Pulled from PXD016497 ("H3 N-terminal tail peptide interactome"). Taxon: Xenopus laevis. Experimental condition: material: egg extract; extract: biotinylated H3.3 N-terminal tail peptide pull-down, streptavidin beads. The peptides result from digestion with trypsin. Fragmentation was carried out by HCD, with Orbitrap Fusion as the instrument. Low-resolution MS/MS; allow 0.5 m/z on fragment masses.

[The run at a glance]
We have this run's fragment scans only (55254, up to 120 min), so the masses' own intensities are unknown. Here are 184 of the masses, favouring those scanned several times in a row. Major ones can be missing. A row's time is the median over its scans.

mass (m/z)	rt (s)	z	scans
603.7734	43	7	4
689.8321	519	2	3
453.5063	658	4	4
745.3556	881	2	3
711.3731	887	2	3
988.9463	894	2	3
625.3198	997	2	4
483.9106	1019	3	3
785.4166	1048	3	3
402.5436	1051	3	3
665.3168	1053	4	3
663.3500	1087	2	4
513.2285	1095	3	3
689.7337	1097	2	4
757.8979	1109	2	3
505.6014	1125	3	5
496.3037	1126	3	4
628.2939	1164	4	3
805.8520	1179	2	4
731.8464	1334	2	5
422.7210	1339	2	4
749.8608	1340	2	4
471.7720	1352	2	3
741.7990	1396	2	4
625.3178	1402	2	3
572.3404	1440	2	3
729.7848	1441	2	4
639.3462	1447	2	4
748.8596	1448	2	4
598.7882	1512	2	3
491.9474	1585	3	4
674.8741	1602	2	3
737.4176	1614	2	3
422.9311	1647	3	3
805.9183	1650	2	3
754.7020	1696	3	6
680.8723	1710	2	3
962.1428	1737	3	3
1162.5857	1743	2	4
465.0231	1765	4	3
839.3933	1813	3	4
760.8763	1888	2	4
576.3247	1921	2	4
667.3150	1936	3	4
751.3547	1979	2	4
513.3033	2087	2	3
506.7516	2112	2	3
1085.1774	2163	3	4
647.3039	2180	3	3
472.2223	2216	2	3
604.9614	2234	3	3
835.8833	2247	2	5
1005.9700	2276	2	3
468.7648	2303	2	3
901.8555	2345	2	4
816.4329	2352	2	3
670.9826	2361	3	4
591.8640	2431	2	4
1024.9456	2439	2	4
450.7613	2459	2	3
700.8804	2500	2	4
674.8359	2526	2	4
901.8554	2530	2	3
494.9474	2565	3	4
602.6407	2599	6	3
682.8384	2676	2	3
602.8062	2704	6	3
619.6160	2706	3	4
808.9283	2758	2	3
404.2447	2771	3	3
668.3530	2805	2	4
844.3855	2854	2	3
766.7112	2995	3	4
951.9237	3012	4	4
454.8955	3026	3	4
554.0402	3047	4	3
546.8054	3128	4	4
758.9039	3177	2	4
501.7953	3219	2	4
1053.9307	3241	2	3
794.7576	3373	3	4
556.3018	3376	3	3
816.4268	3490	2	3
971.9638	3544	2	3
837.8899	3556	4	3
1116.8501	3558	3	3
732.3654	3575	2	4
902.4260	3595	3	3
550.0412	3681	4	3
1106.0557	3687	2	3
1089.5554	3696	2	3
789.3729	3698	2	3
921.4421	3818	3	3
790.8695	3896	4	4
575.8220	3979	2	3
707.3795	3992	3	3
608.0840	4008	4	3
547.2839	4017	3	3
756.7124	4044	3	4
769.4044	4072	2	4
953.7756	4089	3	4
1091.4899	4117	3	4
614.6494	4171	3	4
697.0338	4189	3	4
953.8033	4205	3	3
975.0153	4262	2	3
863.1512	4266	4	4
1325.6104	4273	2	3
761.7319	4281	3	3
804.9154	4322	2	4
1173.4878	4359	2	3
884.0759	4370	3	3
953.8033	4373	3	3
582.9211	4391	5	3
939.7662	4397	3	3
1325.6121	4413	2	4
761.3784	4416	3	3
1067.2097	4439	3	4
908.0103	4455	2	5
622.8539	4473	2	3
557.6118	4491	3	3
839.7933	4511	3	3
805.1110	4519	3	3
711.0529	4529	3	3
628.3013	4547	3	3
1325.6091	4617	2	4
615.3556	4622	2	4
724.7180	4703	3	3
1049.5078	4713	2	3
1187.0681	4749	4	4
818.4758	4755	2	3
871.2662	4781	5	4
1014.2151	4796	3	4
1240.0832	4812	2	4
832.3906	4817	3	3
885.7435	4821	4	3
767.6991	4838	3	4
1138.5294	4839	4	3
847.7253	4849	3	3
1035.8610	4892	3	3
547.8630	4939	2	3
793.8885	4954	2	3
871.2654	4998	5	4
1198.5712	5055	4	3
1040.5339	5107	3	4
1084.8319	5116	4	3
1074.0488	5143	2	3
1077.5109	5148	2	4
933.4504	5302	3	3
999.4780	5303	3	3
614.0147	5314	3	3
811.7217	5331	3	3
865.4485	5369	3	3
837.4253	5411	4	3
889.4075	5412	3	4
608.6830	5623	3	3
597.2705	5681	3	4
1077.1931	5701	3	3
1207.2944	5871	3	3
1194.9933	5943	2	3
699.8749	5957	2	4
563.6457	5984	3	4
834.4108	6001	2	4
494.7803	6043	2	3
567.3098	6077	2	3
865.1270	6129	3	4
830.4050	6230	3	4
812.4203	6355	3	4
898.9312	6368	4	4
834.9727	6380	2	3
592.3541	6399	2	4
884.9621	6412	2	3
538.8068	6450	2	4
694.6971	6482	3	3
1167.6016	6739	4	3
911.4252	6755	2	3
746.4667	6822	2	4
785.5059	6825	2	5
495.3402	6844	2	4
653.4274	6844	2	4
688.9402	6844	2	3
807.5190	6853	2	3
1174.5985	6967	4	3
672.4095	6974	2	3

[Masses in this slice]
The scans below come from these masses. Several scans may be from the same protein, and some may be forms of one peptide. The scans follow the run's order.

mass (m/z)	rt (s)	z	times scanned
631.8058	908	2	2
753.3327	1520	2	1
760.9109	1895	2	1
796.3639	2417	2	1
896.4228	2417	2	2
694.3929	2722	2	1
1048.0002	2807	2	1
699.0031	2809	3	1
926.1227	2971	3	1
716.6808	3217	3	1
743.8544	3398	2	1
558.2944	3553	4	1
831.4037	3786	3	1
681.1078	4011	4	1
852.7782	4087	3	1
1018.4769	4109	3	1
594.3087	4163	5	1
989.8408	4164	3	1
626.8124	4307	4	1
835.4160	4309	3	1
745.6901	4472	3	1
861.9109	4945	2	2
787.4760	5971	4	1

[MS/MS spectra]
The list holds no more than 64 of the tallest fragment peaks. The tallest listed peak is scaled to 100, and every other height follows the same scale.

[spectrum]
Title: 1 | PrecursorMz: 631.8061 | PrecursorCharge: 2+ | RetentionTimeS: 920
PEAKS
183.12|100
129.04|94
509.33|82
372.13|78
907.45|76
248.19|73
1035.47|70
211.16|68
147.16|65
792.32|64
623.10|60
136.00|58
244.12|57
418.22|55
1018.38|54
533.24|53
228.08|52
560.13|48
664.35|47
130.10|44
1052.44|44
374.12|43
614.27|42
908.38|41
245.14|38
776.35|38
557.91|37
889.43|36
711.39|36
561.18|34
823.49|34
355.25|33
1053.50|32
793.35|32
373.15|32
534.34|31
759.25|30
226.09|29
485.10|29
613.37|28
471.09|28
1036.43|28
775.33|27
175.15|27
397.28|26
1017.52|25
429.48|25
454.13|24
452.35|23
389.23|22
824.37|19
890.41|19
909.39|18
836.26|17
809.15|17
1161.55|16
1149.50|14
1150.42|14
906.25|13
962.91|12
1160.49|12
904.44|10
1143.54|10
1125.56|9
Annotation: 129.04 (y(1)-H2O), 147.16 (y(1)), 228.08 (b(2)), 248.19 (y(2)), 418.22 (y(4)), 454.13 (b(4)-NH3 or y(8) 2+), 471.09 (b(4)), 533.24 (y(5)), 623.10 (precursor-H2O 2+), 664.35 (y(6)), 775.33 (y(7)-NH3), 792.32 (y(7)), 793.35 (y(7) M+1), 907.45 (y(8)), 908.38 (y(8) M+1), 1017.52 (y(9)-H2O), 1035.47 (y(9)), 1036.43 (y(9) M+1), 1149.50 (y(10))
First choice: LNQDQMDAVTK
Chance of being right: 99%

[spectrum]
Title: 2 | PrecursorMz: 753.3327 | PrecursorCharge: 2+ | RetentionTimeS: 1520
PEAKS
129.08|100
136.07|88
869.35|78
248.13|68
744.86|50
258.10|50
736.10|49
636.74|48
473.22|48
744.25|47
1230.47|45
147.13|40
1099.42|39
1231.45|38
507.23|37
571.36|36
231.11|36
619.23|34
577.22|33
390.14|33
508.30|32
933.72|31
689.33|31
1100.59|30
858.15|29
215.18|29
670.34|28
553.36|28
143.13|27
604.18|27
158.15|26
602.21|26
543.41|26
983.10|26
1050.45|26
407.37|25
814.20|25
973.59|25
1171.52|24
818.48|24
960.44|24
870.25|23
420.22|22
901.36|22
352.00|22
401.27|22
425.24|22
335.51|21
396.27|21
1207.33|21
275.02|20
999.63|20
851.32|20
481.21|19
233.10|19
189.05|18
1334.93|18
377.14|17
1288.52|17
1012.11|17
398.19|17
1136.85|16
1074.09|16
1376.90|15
Annotation: 129.08 (y(1)-H2O), 136.07 (Imm-Y), 147.13 (y(1)), 248.13 (a(2)), 258.10 (b(2)-H2O), 390.14 (b(3)-NH3), 420.22 (y(4)), 507.23 (y(5)), 619.23 (b(5)-H2O), 670.34 (y(6)), 689.33 (y(12) 2+), 744.25 (precursor-H2O 2+), 851.32 (y(8)-H2O), 869.35 (y(8)), 870.25 (y(8) M+1), 1099.42 (y(10)), 1100.59 (y(10) M+1), 1230.47 (y(11)), 1231.45 (y(11) M+1)
First choice: QFMTEAQYSGSEK
Chance of being right: 99%

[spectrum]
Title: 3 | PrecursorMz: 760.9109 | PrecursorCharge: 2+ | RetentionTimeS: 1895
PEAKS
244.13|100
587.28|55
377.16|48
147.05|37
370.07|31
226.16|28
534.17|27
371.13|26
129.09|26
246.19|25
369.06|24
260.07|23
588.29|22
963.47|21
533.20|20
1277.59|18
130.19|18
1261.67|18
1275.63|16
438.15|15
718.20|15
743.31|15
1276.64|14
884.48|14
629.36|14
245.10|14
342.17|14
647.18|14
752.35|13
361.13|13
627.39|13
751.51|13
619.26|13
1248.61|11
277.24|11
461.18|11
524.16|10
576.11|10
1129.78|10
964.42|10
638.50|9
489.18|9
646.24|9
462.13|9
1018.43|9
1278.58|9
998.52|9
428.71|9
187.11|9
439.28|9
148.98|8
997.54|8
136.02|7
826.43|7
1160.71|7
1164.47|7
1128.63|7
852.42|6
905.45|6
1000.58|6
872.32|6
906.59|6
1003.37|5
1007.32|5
Annotation: 129.09 (y(1)-H2O), 136.02 (Imm-Y), 147.05 (y(1)), 226.16 (y(2)-H2O), 244.13 (y(2)), 260.07 (b(2)), 361.13 (b(3)), 524.16 (b(4)), 533.20 (b(9) 2+), 619.26 (b(5)-H2O), 627.39 (y(6)), 884.48 (y(8)), 997.54 (y(9)), 1160.71 (y(10)), 1164.47 (b(10)), 1261.67 (y(11)), 1277.59 (b(11)), 1278.58 (b(11) M+1)
First choice: MQTYLEKGNVLPK
Chance of being right: 99%

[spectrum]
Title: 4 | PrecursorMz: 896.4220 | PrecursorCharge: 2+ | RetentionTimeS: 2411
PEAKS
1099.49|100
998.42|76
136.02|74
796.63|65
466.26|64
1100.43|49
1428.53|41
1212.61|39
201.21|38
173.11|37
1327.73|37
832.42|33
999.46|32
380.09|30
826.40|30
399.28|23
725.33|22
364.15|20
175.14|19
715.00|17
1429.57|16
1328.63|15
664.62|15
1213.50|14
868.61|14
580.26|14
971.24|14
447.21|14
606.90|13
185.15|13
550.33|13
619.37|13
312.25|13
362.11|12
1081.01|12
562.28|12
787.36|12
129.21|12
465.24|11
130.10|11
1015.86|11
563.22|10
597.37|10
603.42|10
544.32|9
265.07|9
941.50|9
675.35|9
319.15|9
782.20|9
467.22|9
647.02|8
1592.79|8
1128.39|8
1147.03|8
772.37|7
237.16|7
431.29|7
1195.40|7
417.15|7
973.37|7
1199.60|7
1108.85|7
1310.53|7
Annotation: 136.02 (Imm-Y), 173.11 (a(2)), 201.21 (b(2)), 364.15 (b(3)), 447.21 (b(4)-H2O), 465.24 (b(4)), 466.26 (y(3)), 467.22 (y(3) M+1), 550.33 (y(10) 2+), 562.28 (b(5)-H2O), 580.26 (b(5)), 606.90 (y(11) 2+), 664.62 (y(12) 2+), 675.35 (b(6)-H2O), 715.00 (y(13) 2+), 725.33 (y(6)), 787.36 (y(14)-H2O 2+), 796.63 (y(14) 2+), 826.40 (y(7)), 941.50 (y(8)), 998.42 (y(9)), 999.46 (y(9) M+1), 1099.49 (y(10)), 1100.43 (y(10) M+1), 1212.61 (y(11)), 1213.50 (y(11) M+1), 1310.53 (y(12)-NH3), 1327.73 (y(12)), 1328.63 (y(12) M+1), 1428.53 (y(13)), 1429.57 (y(13) M+1)
First choice: SLYTDITGDTSGDYRK
Chance of being right: 99%

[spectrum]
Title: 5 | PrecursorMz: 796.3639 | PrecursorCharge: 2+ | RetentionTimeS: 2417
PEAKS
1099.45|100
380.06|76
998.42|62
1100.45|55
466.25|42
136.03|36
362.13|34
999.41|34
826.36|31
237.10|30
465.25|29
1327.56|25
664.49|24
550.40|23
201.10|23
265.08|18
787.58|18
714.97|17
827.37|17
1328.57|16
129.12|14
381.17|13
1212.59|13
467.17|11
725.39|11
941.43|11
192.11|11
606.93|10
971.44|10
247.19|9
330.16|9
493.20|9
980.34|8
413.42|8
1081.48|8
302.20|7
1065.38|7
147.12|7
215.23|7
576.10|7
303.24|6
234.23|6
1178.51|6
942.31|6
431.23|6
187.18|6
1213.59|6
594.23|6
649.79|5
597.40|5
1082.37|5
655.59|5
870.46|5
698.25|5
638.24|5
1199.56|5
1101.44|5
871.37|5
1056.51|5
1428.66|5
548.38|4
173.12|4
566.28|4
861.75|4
Relative to scan 4, this peptide measures about 200.12 Da lighter. The peaks in common include scan 4's y(10), y(10) 2+, y(11), y(11) 2+, y(12), y(12) 2+, y(13) and y(13) 2+. Moved by the same mass: that scan's b(4) to 265.08 (b(2) here), b(5) to 380.06 (b(3) here).
Annotation: 129.12 (y(1)-H2O), 147.12 (y(1)), 237.10 (a(2)), 247.19 (b(2)-H2O), 265.08 (b(2)), 362.13 (b(3)-H2O), 380.06 (b(3)), 381.17 (b(3) M+1), 465.25 (a(4)), 466.25 (y(3)), 467.17 (y(3) M+1), 493.20 (b(4)), 550.40 (y(10) 2+), 566.28 (a(5)), 576.10 (b(5)-H2O), 594.23 (b(5)), 606.93 (y(11) 2+), 638.24 (y(5)), 664.49 (y(12) 2+), 714.97 (y(13) 2+), 725.39 (y(6)), 787.58 (precursor-H2O 2+), 826.36 (y(7)), 827.37 (y(7) M+1), 941.43 (y(8)), 942.31 (y(8) M+1), 980.34 (y(9)-H2O), 998.42 (y(9)), 999.41 (y(9) M+1), 1081.48 (y(10)-H2O), 1099.45 (y(10)), 1100.45 (y(10) M+1), 1212.59 (y(11)), 1213.59 (y(11) M+1), 1327.56 (y(12)), 1328.57 (y(12) M+1), 1428.66 (y(13))
First choice: YTDITGDTSGDYRK
Chance of being right: 99%

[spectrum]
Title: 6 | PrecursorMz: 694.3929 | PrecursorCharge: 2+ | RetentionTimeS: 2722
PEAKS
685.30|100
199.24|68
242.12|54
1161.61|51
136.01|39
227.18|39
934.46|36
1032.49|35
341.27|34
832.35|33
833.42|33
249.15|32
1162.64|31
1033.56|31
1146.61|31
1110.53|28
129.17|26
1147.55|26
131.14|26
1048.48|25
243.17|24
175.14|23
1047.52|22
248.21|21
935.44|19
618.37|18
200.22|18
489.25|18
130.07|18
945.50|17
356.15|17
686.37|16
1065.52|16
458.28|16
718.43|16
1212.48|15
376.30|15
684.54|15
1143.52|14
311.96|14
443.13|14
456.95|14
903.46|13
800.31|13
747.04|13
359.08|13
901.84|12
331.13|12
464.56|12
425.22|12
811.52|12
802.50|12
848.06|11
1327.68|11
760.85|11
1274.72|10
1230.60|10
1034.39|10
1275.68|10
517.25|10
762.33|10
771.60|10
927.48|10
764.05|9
Annotation: 129.17 (y(1)-H2O), 199.24 (a(2)), 227.18 (b(2)), 248.21 (y(2)), 356.15 (b(3)), 376.30 (y(3)), 425.22 (b(4)-H2O), 443.13 (b(4)), 489.25 (y(4)), 685.30 (precursor-H2O 2+), 718.43 (y(6)), 771.60 (b(7)), 832.35 (y(7)), 927.48 (y(8)-H2O), 945.50 (y(8)), 1032.49 (y(9)), 1143.52 (y(10)-H2O), 1161.61 (y(10)), 1162.64 (y(10) M+1), 1274.72 (y(11)), 1275.68 (y(11) M+1)
First choice: ILESLNTQLQTK
Chance of being right: 99%

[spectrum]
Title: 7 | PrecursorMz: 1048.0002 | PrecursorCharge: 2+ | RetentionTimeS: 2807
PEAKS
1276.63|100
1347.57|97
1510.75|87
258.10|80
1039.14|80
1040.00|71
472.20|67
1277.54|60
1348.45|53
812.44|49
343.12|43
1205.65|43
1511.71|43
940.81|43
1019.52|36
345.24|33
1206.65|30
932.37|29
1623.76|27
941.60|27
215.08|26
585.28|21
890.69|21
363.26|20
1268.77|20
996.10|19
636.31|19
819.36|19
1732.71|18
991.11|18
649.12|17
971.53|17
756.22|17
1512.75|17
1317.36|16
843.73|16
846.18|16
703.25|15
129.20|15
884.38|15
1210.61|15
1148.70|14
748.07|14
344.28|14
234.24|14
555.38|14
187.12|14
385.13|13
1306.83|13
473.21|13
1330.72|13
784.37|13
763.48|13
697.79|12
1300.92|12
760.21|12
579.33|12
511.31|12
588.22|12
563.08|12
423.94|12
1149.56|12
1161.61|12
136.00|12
Annotation: 129.20 (y(1)-H2O), 136.00 (Imm-Y), 187.12 (a(2)), 215.08 (b(2)), 234.24 (y(2)), 343.12 (b(3)), 363.26 (y(3)), 472.20 (b(4)), 473.21 (b(4) M+1), 579.33 (y(5)), 585.28 (b(5)), 636.31 (y(6)), 812.44 (y(15) 2+), 819.36 (b(7)), 940.81 (y(17) 2+), 1019.52 (y(9)), 1039.14 (precursor-H2O 2+), 1148.70 (y(10)), 1149.56 (y(10) M+1), 1205.65 (y(11)), 1206.65 (y(11) M+1), 1276.63 (y(12)), 1277.54 (y(12) M+1), 1330.72 (y(13)-NH3), 1347.57 (y(13)), 1348.45 (y(13) M+1), 1510.75 (y(14)), 1511.71 (y(14) M+1), 1623.76 (y(15)), 1732.71 (b(16))
First choice: DVQELYAAGENRLGTDESK
Chance of being right: 99%

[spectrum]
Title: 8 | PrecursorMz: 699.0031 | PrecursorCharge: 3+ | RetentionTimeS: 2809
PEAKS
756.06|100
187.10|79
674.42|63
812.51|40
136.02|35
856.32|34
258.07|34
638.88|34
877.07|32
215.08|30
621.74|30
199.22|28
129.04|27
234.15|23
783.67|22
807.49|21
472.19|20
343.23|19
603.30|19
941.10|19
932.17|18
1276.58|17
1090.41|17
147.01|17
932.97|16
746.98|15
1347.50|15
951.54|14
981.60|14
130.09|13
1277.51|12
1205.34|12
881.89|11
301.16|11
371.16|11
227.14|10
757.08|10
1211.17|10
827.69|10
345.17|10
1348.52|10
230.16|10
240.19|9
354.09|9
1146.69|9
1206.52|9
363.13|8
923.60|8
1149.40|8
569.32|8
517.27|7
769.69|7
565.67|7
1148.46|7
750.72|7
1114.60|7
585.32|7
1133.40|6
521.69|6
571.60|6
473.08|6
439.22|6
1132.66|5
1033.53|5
Same neutral mass as scan 7, at another charge and at about the same time. The peaks in common include scan 7's b(5), y(2), y(3), y(10), y(12), y(13), y(15) 2+ and y(17) 2+.
Annotation: 129.04 (y(1)-H2O), 136.02 (Imm-Y), 147.01 (y(1)), 187.10 (a(2)), 215.08 (b(2)), 234.15 (y(2)), 343.23 (b(3)), 345.17 (y(3)-H2O), 363.13 (y(3)), 472.19 (b(4)), 473.08 (b(4) M+1), 565.67 (y(10)-H2O 2+), 585.32 (b(5)), 603.30 (y(11) 2+), 638.88 (y(12) 2+), 674.42 (y(13) 2+), 746.98 (y(14)-H2O 2+), 756.06 (y(14) 2+), 812.51 (y(15) 2+), 877.07 (y(16) 2+), 941.10 (y(17) 2+), 981.60 (y(18)-H2O 2+), 1148.46 (y(10)), 1276.58 (y(12)), 1277.51 (y(12) M+1), 1347.50 (y(13)), 1348.52 (y(13) M+1)
First choice: DVQELYAAGENRLGTDESK
Chance of being right: 99%

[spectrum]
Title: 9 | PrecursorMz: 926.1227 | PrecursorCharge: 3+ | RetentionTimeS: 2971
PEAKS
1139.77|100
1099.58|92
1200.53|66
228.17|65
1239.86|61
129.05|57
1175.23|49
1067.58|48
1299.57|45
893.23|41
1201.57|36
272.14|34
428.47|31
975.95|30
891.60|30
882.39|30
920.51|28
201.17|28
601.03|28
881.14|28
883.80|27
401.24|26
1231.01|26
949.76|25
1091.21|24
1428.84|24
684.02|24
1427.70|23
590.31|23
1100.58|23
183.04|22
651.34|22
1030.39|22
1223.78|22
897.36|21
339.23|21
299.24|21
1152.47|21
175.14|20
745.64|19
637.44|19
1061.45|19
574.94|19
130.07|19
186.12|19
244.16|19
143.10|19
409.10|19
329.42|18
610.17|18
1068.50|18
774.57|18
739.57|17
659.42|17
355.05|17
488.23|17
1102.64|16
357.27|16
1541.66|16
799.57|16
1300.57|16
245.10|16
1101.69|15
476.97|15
Annotation: 129.05 (a(2)), 175.14 (y(1)), 228.17 (b(3)), 299.24 (b(4)), 488.23 (y(4)), 739.57 (b(15) 2+), 745.64 (y(6)), 920.51 (precursor-H2O 3+), 1067.58 (y(18) 2+), 1099.58 (y(9)), 1100.58 (y(9) M+1), 1139.77 (y(20) 2+), 1175.23 (y(21) 2+), 1200.53 (y(10)), 1201.57 (y(10) M+1), 1239.86 (y(22) 2+), 1299.57 (y(11)), 1300.57 (y(11) M+1), 1427.70 (y(12)), 1428.84 (y(12) M+1)
First choice: GVAAEAGSGQMNYIQVTPQEKEAIER
Chance of being right: 90%

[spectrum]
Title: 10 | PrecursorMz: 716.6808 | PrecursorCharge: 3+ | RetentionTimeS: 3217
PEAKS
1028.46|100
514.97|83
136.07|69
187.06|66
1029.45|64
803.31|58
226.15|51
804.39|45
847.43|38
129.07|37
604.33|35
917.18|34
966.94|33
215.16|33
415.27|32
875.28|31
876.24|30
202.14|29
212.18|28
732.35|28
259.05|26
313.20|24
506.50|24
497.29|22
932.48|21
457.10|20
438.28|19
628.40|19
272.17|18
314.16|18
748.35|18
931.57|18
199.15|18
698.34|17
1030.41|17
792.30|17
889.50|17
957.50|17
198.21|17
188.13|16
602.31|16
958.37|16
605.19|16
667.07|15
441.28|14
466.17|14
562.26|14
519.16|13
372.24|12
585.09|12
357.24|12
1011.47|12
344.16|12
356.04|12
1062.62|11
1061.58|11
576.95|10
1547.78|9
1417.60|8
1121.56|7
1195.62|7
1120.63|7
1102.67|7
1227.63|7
Annotation: 136.07 (Imm-Y), 272.17 (y(2)), 457.10 (y(4)), 466.17 (y(8) 2+), 514.97 (y(9) 2+), 585.09 (b(6)-NH3), 602.31 (b(6)), 604.33 (y(5)), 605.19 (y(5) M+1), 732.35 (y(6)), 803.31 (y(7)), 931.57 (y(8)), 957.50 (b(10)), 1011.47 (y(9)-NH3), 1028.46 (y(9)), 1029.45 (y(9) M+1), 1102.67 (b(11)-H2O), 1120.63 (b(11))
First choice: AAFPNTPNSGYPQAQFNAPR
Chance of being right: 90%

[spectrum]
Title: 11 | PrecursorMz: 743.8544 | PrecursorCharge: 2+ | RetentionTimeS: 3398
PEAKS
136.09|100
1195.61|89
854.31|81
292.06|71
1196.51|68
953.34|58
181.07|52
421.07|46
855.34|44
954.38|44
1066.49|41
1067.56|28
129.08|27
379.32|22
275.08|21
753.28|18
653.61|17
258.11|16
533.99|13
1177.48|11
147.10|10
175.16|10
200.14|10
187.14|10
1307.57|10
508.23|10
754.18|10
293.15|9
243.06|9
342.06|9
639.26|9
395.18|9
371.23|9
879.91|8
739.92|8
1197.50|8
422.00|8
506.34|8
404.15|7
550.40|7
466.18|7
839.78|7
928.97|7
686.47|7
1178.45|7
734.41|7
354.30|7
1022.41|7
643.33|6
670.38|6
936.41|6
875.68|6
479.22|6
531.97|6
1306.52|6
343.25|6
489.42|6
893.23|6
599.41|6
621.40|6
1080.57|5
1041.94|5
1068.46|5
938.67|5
Annotation: 175.16 (y(1)), 275.08 (b(2)-NH3), 292.06 (b(2)), 379.32 (y(3)), 404.15 (b(3)-NH3), 421.07 (b(3)), 422.00 (b(3) M+1), 506.34 (a(4)), 508.23 (y(4)), 533.99 (y(9) 2+), 639.26 (y(5)), 734.41 (b(6)), 753.28 (y(6)), 754.18 (y(6) M+1), 854.31 (y(7)), 855.34 (y(7) M+1), 936.41 (y(8)-NH3), 953.34 (y(8)), 954.38 (y(8) M+1), 1066.49 (y(9)), 1067.56 (y(9) M+1), 1177.48 (y(10)-H2O), 1195.61 (y(10)), 1196.51 (y(10) M+1), 1306.52 (y(11)-NH3)
First choice: YQELVTNMEFGR
Chance of being right: 99%

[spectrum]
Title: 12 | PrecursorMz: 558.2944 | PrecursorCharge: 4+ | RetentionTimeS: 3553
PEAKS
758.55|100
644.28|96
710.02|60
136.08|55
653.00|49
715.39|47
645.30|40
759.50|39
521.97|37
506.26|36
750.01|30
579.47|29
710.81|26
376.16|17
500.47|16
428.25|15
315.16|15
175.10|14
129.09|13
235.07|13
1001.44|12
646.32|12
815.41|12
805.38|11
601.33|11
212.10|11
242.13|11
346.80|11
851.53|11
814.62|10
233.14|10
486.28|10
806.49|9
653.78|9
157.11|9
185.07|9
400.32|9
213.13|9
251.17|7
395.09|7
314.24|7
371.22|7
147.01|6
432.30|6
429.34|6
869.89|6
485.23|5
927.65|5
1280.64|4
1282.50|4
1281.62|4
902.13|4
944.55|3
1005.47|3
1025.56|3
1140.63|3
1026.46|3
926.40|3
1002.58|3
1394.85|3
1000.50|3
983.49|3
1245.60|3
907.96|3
Annotation: 129.09 (a(1)), 157.11 (y(1)-H2O), 175.10 (y(1)), 315.16 (b(3)), 400.32 (a(4)), 428.25 (b(4)), 429.34 (b(4) M+1), 486.28 (y(8) 2+), 506.26 (y(13) 3+), 521.97 (y(9) 2+), 579.47 (y(10) 2+), 644.28 (b(6)), 645.30 (b(6) M+1), 653.00 (y(11) 2+), 710.02 (y(12) 2+), 715.39 (b(7)), 758.55 (y(13) 2+), 851.53 (y(15) 2+), 902.13 (y(16) 2+), 926.40 (b(9)), 1025.56 (y(9)-NH3), 1140.63 (y(10)-NH3)
First choice: RGTITDAPNFDALRDAEVLR
Chance of being right: 99%

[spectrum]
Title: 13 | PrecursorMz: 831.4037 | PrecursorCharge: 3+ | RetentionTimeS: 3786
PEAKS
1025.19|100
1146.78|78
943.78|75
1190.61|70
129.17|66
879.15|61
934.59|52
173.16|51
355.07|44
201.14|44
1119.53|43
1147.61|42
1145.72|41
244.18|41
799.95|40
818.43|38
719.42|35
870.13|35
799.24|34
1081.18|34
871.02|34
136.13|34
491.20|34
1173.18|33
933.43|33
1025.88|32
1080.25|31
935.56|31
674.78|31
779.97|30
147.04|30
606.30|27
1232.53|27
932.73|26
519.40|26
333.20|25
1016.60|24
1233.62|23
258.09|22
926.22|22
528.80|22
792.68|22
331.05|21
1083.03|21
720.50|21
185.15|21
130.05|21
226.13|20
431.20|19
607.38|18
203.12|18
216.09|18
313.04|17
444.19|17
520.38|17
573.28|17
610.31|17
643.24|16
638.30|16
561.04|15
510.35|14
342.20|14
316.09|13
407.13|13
Annotation: 129.17 (y(1)-H2O), 136.13 (Imm-Y), 147.04 (y(1)), 173.16 (a(2)), 201.14 (b(2)), 258.09 (y(2)-H2O), 316.09 (b(3)), 444.19 (b(4)), 491.20 (y(4)), 606.30 (y(5)), 719.42 (y(6)), 720.50 (y(6) M+1), 818.43 (y(7)), 879.15 (y(15) 2+), 933.43 (y(8)), 943.78 (y(16) 2+ or b(16) 2+), 1025.19 (y(17) 2+), 1119.53 (y(9)), 1146.78 (y(19) 2+), 1232.53 (y(10)), 1233.62 (y(10) M+1)
First choice: LSDQYEQASTHLWDVLDSKEK
Chance of being right: 99%

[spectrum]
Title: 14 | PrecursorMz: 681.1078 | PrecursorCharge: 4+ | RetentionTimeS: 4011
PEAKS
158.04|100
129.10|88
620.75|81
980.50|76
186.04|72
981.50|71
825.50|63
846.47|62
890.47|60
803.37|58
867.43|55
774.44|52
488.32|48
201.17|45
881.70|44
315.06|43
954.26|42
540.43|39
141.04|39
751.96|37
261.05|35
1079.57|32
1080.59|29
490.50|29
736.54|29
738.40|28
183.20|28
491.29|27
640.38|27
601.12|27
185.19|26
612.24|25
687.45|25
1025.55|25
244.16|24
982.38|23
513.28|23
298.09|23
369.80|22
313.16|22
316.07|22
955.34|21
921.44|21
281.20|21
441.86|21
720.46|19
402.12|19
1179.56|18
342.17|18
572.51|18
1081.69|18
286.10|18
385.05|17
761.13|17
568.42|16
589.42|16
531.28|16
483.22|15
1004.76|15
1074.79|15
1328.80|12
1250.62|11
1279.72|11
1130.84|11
Annotation: 129.10 (y(1)-H2O), 158.04 (a(2)), 186.04 (b(2)), 261.05 (y(2)), 298.09 (b(3)-NH3), 315.06 (b(3)), 342.17 (y(3)-H2O), 369.80 (y(6) 2+), 385.05 (b(4)-NH3), 402.12 (b(4)), 488.32 (y(4)), 540.43 (y(9) 2+), 640.38 (y(11) 2+), 720.46 (y(6)-H2O), 738.40 (y(6)), 774.44 (y(21) 3+), 803.37 (y(22) 3+), 846.47 (y(23) 3+), 867.43 (y(7)), 890.47 (y(16) 2+), 954.26 (y(17) 2+), 980.50 (y(8)), 1079.57 (y(9)), 1279.72 (y(11))
First choice: NAESNAEVKGLDVDSLVIEHIQVNK
Chance of being right: 99%

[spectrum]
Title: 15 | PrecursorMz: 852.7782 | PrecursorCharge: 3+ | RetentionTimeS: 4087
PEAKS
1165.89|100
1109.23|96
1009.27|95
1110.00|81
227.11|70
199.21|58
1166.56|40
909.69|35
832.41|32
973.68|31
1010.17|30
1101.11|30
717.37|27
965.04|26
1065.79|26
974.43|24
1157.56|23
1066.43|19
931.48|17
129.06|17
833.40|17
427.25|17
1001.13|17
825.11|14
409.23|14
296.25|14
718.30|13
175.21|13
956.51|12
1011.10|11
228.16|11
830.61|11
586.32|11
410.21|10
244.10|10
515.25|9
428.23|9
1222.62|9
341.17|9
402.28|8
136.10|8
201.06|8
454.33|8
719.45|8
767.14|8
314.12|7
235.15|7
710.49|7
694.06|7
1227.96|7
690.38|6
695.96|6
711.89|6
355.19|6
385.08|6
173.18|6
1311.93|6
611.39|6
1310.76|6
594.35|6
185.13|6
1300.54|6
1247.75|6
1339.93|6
Annotation: 175.21 (y(1)), 199.21 (a(2)), 227.11 (b(2)), 402.28 (y(3)), 409.23 (b(4)-H2O), 427.25 (b(4)), 515.25 (y(4)), 586.32 (y(5)), 594.35 (b(6)-NH3), 611.39 (b(6)), 690.38 (b(13)-H2O 2+), 717.37 (y(6)), 718.30 (y(6) M+1), 832.41 (y(7)), 833.40 (y(7) M+1), 909.69 (y(16) 2+), 931.48 (y(8)), 973.68 (y(17) 2+), 1009.27 (y(18) 2+), 1065.79 (y(19) 2+), 1109.23 (y(20) 2+), 1165.89 (y(21) 2+), 1310.76 (b(12))
First choice: LLISLAQGNRDESNNVDMALVQR
Chance of being right: 99%

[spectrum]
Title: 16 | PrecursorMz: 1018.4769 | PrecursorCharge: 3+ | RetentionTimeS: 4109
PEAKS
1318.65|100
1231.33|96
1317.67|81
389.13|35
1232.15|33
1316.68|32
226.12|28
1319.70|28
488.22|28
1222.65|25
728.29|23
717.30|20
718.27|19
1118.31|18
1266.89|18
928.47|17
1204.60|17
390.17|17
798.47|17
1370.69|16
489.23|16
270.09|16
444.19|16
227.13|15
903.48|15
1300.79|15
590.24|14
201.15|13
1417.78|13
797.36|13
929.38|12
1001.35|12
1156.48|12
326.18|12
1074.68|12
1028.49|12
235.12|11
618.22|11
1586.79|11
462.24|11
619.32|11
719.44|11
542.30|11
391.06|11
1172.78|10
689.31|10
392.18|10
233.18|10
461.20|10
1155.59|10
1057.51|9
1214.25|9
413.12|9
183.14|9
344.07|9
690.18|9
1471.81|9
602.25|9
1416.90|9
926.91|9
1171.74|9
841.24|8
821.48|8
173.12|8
Annotation: 173.12 (a(2)), 183.14 (b(2)-H2O), 201.15 (b(2)), 270.09 (b(3)-H2O), 413.12 (y(3)), 542.30 (y(4)), 728.29 (y(5)), 841.24 (y(6)), 928.47 (y(7)), 929.38 (y(7) M+1), 1001.35 (y(19) 2+), 1074.68 (y(20) 2+), 1118.31 (y(21) 2+), 1155.59 (y(10)), 1231.33 (y(23) 2+), 1266.89 (y(24) 2+), 1370.69 (y(13)), 1471.81 (y(14))
First choice: LSSFSAPESFESQANTGGTGAVSIWEHEK
Chance of being right: 99%

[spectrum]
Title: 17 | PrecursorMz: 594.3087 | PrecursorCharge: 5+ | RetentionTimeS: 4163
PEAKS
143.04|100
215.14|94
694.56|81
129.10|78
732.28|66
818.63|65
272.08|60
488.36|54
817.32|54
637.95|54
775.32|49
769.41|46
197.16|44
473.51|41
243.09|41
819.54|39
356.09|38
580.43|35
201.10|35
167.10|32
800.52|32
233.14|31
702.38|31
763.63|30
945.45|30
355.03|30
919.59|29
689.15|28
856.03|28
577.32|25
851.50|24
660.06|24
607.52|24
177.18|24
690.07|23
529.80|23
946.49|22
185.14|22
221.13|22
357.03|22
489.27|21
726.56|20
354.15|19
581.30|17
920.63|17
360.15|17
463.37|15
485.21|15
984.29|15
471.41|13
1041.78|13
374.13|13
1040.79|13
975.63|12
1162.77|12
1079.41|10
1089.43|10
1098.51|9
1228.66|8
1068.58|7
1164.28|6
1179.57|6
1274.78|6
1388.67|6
Annotation: 129.10 (y(1)-H2O), 143.04 (b(2)), 272.08 (b(3)), 360.15 (y(3)), 473.51 (y(8) 2+), 488.36 (y(4)), 489.27 (y(4) M+1), 529.80 (y(9) 2+), 580.43 (y(10) 2+), 637.95 (y(11) 2+), 694.56 (y(18) 3+ or y(12) 2+), 702.38 (y(6)), 732.28 (y(19) 3+ or b(13)-H2O 2+), 775.32 (y(20) 3+), 800.52 (y(14) 2+), 817.32 (y(7)), 919.59 (y(16) 2+), 945.45 (y(8)), 946.49 (y(8) M+1), 984.29 (y(17) 2+), 1274.78 (y(11))
First choice: AAELEMELNEHTLVIDTLKDVDQGRK
Chance of being right: 99%

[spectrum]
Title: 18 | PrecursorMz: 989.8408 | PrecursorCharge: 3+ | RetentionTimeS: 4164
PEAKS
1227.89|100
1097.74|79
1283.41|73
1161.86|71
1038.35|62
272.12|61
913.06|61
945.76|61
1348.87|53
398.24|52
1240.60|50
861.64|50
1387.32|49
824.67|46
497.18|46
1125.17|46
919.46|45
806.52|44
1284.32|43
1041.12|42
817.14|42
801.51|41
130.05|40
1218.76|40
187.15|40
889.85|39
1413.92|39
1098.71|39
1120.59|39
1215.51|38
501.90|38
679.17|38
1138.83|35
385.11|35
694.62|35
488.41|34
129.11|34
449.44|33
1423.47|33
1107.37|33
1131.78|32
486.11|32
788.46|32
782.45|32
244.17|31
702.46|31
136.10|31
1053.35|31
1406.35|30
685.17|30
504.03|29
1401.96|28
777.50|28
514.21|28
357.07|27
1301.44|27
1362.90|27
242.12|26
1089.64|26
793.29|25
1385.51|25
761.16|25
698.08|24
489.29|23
The same neutral mass as scan 17, at another charge and at about the same time. Recurring here: scan 17's b(3), y(4), y(6), y(7) and y(16) 2+.
Annotation: 244.17 (a(3)), 272.12 (b(3)), 357.07 (a(4)), 385.11 (b(4)), 488.41 (y(4)), 514.21 (b(5)), 685.17 (y(6)-NH3 or b(12) 2+), 694.62 (y(18) 3+ or y(12) 2+), 702.46 (y(6)), 817.14 (y(7)), 919.46 (y(16) 2+), 1041.12 (y(18) 2+), 1097.74 (y(19) 2+), 1161.86 (y(20) 2+), 1227.89 (y(21) 2+), 1240.60 (b(22) 2+), 1348.87 (y(23) 2+), 1401.96 (b(25)-H2O 2+)
First choice: AAELEMELNEHTLVIDTLKDVDQGRK
Chance of being right: 99%

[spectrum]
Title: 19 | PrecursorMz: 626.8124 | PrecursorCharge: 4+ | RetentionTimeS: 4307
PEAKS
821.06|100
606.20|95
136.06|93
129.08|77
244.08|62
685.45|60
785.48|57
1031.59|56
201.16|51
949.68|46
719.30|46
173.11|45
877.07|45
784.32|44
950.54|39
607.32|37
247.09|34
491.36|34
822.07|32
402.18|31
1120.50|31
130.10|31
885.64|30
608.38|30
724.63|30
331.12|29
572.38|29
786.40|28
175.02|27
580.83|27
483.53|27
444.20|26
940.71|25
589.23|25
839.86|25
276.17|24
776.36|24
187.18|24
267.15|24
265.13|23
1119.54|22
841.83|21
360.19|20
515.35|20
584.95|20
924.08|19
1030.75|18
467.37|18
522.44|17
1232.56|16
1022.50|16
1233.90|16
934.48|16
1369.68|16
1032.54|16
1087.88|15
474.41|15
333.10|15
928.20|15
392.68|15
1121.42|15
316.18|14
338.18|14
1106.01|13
Annotation: 129.08 (y(1)-H2O), 136.06 (Imm-Y), 173.11 (a(2)), 201.16 (b(2)), 276.17 (y(2)), 316.18 (b(3)), 360.19 (y(6) 2+), 444.20 (b(4)), 467.37 (y(8) 2+), 491.36 (y(4)), 589.23 (b(5)-H2O or y(5)-NH3), 606.20 (y(5)), 685.45 (y(11) 2+), 719.30 (y(6)), 785.48 (y(13) 2+), 821.06 (y(14) 2+), 949.68 (y(16) 2+), 1022.50 (b(9)), 1106.01 (b(19)-H2O 2+), 1119.54 (y(9)), 1232.56 (y(10)), 1369.68 (y(11))
First choice: LSDQYEQASIHLWDVLDSKEK
Chance of being right: 99%

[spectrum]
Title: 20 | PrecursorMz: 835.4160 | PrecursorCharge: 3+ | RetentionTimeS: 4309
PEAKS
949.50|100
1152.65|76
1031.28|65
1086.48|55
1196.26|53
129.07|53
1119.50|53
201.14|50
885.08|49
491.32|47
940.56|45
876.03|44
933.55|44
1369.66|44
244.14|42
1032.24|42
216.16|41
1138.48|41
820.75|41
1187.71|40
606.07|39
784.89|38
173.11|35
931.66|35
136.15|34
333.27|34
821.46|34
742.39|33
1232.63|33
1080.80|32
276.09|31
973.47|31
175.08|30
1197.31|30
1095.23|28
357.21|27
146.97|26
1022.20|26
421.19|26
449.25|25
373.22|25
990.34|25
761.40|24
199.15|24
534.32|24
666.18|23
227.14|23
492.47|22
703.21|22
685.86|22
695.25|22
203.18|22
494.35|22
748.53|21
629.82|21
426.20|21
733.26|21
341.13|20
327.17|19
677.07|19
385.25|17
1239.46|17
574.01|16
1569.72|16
Same neutral mass as scan 19, in a different charge state and at about the same time. Recurring here: that scan's y(2), y(4), y(5), y(9), y(10), y(11), y(14) 2+ and y(16) 2+.
Annotation: 129.07 (y(1)-H2O), 136.15 (Imm-Y), 146.97 (y(1)), 173.11 (a(2)), 201.14 (b(2)), 276.09 (y(2)), 426.20 (b(4)-H2O), 491.32 (y(4)), 606.07 (y(5)), 742.39 (y(12) 2+), 820.75 (y(14) 2+), 885.08 (y(15) 2+), 933.55 (y(8)), 949.50 (y(16) 2+), 1022.20 (y(17)-H2O 2+ or b(9)), 1031.28 (y(17) 2+), 1095.23 (y(18) 2+), 1119.50 (y(9)), 1152.65 (y(19) 2+), 1196.26 (y(20) 2+), 1232.63 (y(10)), 1369.66 (y(11)), 1569.72 (y(13))
First choice: LSDQYEQASIHLWDVLDSKEK
Chance of being right: 99%

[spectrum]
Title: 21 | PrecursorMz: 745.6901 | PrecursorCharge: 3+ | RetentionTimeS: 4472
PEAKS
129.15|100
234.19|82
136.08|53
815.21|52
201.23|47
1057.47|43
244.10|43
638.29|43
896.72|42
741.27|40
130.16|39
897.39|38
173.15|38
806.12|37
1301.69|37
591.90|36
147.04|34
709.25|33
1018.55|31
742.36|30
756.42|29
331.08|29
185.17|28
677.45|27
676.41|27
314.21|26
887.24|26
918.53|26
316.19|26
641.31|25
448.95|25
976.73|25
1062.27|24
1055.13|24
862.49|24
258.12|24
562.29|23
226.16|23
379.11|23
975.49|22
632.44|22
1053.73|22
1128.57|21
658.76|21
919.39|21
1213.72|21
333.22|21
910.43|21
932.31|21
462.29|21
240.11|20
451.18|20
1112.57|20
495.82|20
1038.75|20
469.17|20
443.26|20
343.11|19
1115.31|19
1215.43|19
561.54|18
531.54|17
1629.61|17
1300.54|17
Compared with scan 13, this peptide measures about 257.14 Da lighter. Recurring here: scan 13's b(2), b(3) and y(1). Shifted by that mass: scan 13's y(4) to 234.19 (y(2) here), y(6) to 462.29 (y(4) here), y(7) to 561.54 (y(5) here), y(8) to 676.41 (y(6) here), y(9) to 862.49 (y(7) here).
Annotation: 129.15 (y(1)-H2O), 136.08 (Imm-Y), 147.04 (y(1)), 173.15 (a(2)), 201.23 (b(2)), 234.19 (y(2)), 316.19 (b(3)), 462.29 (y(4)), 561.54 (y(5)), 562.29 (b(10) 2+), 676.41 (y(6)), 677.45 (y(12)-H2O 2+), 806.12 (y(14)-H2O 2+), 815.21 (y(14) 2+), 862.49 (y(7)), 896.72 (y(15) 2+), 918.53 (b(8)-NH3), 975.49 (y(8)), 1112.57 (y(9)), 1213.72 (y(10)), 1300.54 (y(11))
First choice: LSDQYEQASTHLWDVLDSK
Chance of being right: 99%

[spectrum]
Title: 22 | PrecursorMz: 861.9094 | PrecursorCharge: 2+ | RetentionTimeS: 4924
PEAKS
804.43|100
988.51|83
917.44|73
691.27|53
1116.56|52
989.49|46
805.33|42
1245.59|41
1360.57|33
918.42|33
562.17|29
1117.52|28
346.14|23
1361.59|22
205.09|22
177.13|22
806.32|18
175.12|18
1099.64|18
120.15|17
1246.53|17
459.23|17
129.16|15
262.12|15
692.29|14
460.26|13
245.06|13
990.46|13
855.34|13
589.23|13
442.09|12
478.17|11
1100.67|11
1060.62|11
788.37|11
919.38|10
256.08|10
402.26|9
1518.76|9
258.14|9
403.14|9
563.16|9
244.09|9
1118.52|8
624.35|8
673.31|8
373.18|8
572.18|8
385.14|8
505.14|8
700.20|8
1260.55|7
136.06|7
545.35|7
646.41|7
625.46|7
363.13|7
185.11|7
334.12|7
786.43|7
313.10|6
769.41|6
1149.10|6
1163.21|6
Annotation: 120.15 (Imm-F), 175.12 (y(1)), 177.13 (a(2)), 205.09 (b(2)), 244.09 (b(3)-H2O), 245.06 (b(3)-NH3), 262.12 (b(3)), 346.14 (y(3)), 363.13 (b(4)), 459.23 (y(4)), 478.17 (b(5)), 545.35 (y(5)-NH3), 562.17 (y(5)), 563.16 (y(5) M+1), 589.23 (b(6)-H2O), 673.31 (y(6)-H2O), 691.27 (y(6)), 692.29 (y(6) M+1), 786.43 (y(7)-H2O), 788.37 (b(8)-H2O), 804.43 (y(7)), 805.33 (y(7) M+1), 806.32 (b(8)), 917.44 (y(8)), 918.42 (y(8) M+1), 988.51 (y(9)), 989.49 (y(9) M+1), 1116.56 (y(10)), 1117.52 (y(10) M+1), 1245.59 (y(11)), 1360.57 (y(12)), 1361.59 (y(12) M+1), 1518.76 (y(14))
First choice: GFGTDEQAIIECLGNR
Chance of being right: 99%

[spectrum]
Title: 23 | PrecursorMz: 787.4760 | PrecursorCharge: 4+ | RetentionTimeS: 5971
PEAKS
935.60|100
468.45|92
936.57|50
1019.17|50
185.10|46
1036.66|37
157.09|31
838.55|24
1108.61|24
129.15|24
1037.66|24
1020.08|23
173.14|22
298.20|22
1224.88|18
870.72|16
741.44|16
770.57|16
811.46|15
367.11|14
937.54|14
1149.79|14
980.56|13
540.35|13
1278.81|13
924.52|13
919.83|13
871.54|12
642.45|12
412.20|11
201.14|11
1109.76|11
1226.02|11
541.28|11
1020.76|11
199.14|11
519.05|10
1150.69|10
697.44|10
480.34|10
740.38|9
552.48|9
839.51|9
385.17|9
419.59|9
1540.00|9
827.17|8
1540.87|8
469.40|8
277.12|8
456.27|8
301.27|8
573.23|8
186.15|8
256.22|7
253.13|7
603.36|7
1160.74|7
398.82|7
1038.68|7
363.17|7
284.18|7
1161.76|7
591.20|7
Annotation: 129.15 (y(1)-H2O), 157.09 (a(2)), 185.10 (b(2)), 298.20 (b(3)), 456.27 (b(5)), 468.45 (y(8) 2+), 519.05 (y(9) 2+), 603.36 (b(12) 2+), 642.45 (y(5)), 697.44 (b(7)), 741.44 (y(6)), 770.57 (y(14) 2+), 827.17 (y(15) 2+), 838.55 (y(7)), 839.51 (y(7) M+1), 870.72 (y(16) 2+), 935.60 (y(8)), 936.57 (y(8) M+1), 980.56 (b(10)), 1019.17 (y(19) 2+), 1036.66 (y(9)), 1037.66 (y(9) M+1), 1108.61 (b(11)), 1109.76 (b(11) M+1), 1149.79 (y(10)), 1150.69 (y(10) M+1), 1224.88 (y(23) 2+), 1278.81 (y(11)), 1540.00 (y(14)), 1540.87 (y(14) M+1)
First choice: IALASLKPSVQPTVSLGGFEITPPVILRLK via the M+2 peak
Chance of being right: 99%

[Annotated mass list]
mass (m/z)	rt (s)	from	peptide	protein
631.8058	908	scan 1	LNQDQMDAVTK	caprin1.L
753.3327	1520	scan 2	QFMTEAQYSGSEK	caprin1.L
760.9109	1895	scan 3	MQTYLEKGNVLPK	npm1
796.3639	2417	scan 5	YTDITGDTSGDYRK	anxa11.S
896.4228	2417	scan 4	SLYTDITGDTSGDYRK	anxa11.S
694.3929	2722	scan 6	ILESLNTQLQTK	Prefoldin subunit 2 (A0A1L8F506)
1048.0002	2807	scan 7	DVQELYAAGENRLGTDESK	anxa11.S
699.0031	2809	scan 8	DVQELYAAGENRLGTDESK	anxa11.S
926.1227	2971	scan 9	GVAAEAGSGQMNYIQVTPQEKEAIER	rad23b.S
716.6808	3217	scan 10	AAFPNTPNSGYPQAQFNAPR	caprin1.L
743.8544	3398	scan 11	YQELVTNMEFGR	caprin1.L
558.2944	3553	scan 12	RGTITDAPNFDALRDAEVLR	anxa11.S
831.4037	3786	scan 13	LSDQYEQASTHLWDVLDSKEK	caprin1.L
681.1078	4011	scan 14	NAESNAEVKGLDVDSLVIEHIQVNK	rpl17.L
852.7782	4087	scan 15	LLISLAQGNRDESNNVDMALVQR	anxa11.S
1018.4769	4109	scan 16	LSSFSAPESFESQANTGGTGAVSIWEHEK	DNA mismatch repair protein (A0A974HIR2)
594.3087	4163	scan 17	AAELEMELNEHTLVIDTLKDVDQGRK	Prefoldin subunit 2 (A0A1L8F506)
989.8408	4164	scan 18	AAELEMELNEHTLVIDTLKDVDQGRK	Prefoldin subunit 2 (A0A1L8F506)
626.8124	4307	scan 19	LSDQYEQASIHLWDVLDSKEK	a variant or close relative of caprin1.L
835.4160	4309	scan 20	LSDQYEQASIHLWDVLDSKEK	a variant or close relative of caprin1.L
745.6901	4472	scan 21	LSDQYEQASTHLWDVLDSK	caprin1.L
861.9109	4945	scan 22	GFGTDEQAIIECLGNR	anxa11.S
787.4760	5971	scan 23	IALASLKPSVQPTVSLGGFEITPPVILRLK via the M+2 peak	npm1

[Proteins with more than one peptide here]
- Scans 1, 2, 10, 11, 13, 19, 20 and 21: 7 peptides of Uncharacterized protein LOC100653491 (caprin1.L, B7ZQZ7) or of its close relatives.
- Scans 3 and 23: 2 peptides of Nucleophosmin (npm1, P07222). These scans cover residues 76-105 and 252-264 of its 299 residues.
- Scans 4, 5, 7, 8, 12, 15 and 22: 6 peptides of Annexin (anxa11.S, Q641H0). These scans cover residues 188-207, 212-227, 334-375 and 477-492 of its 502 residues.
- Scans 6, 17 and 18: 2 peptides of Prefoldin subunit 2 (LOC108700410, A0A1L8F506). These scans cover residues 62-87 and 118-129 of its 173 residues.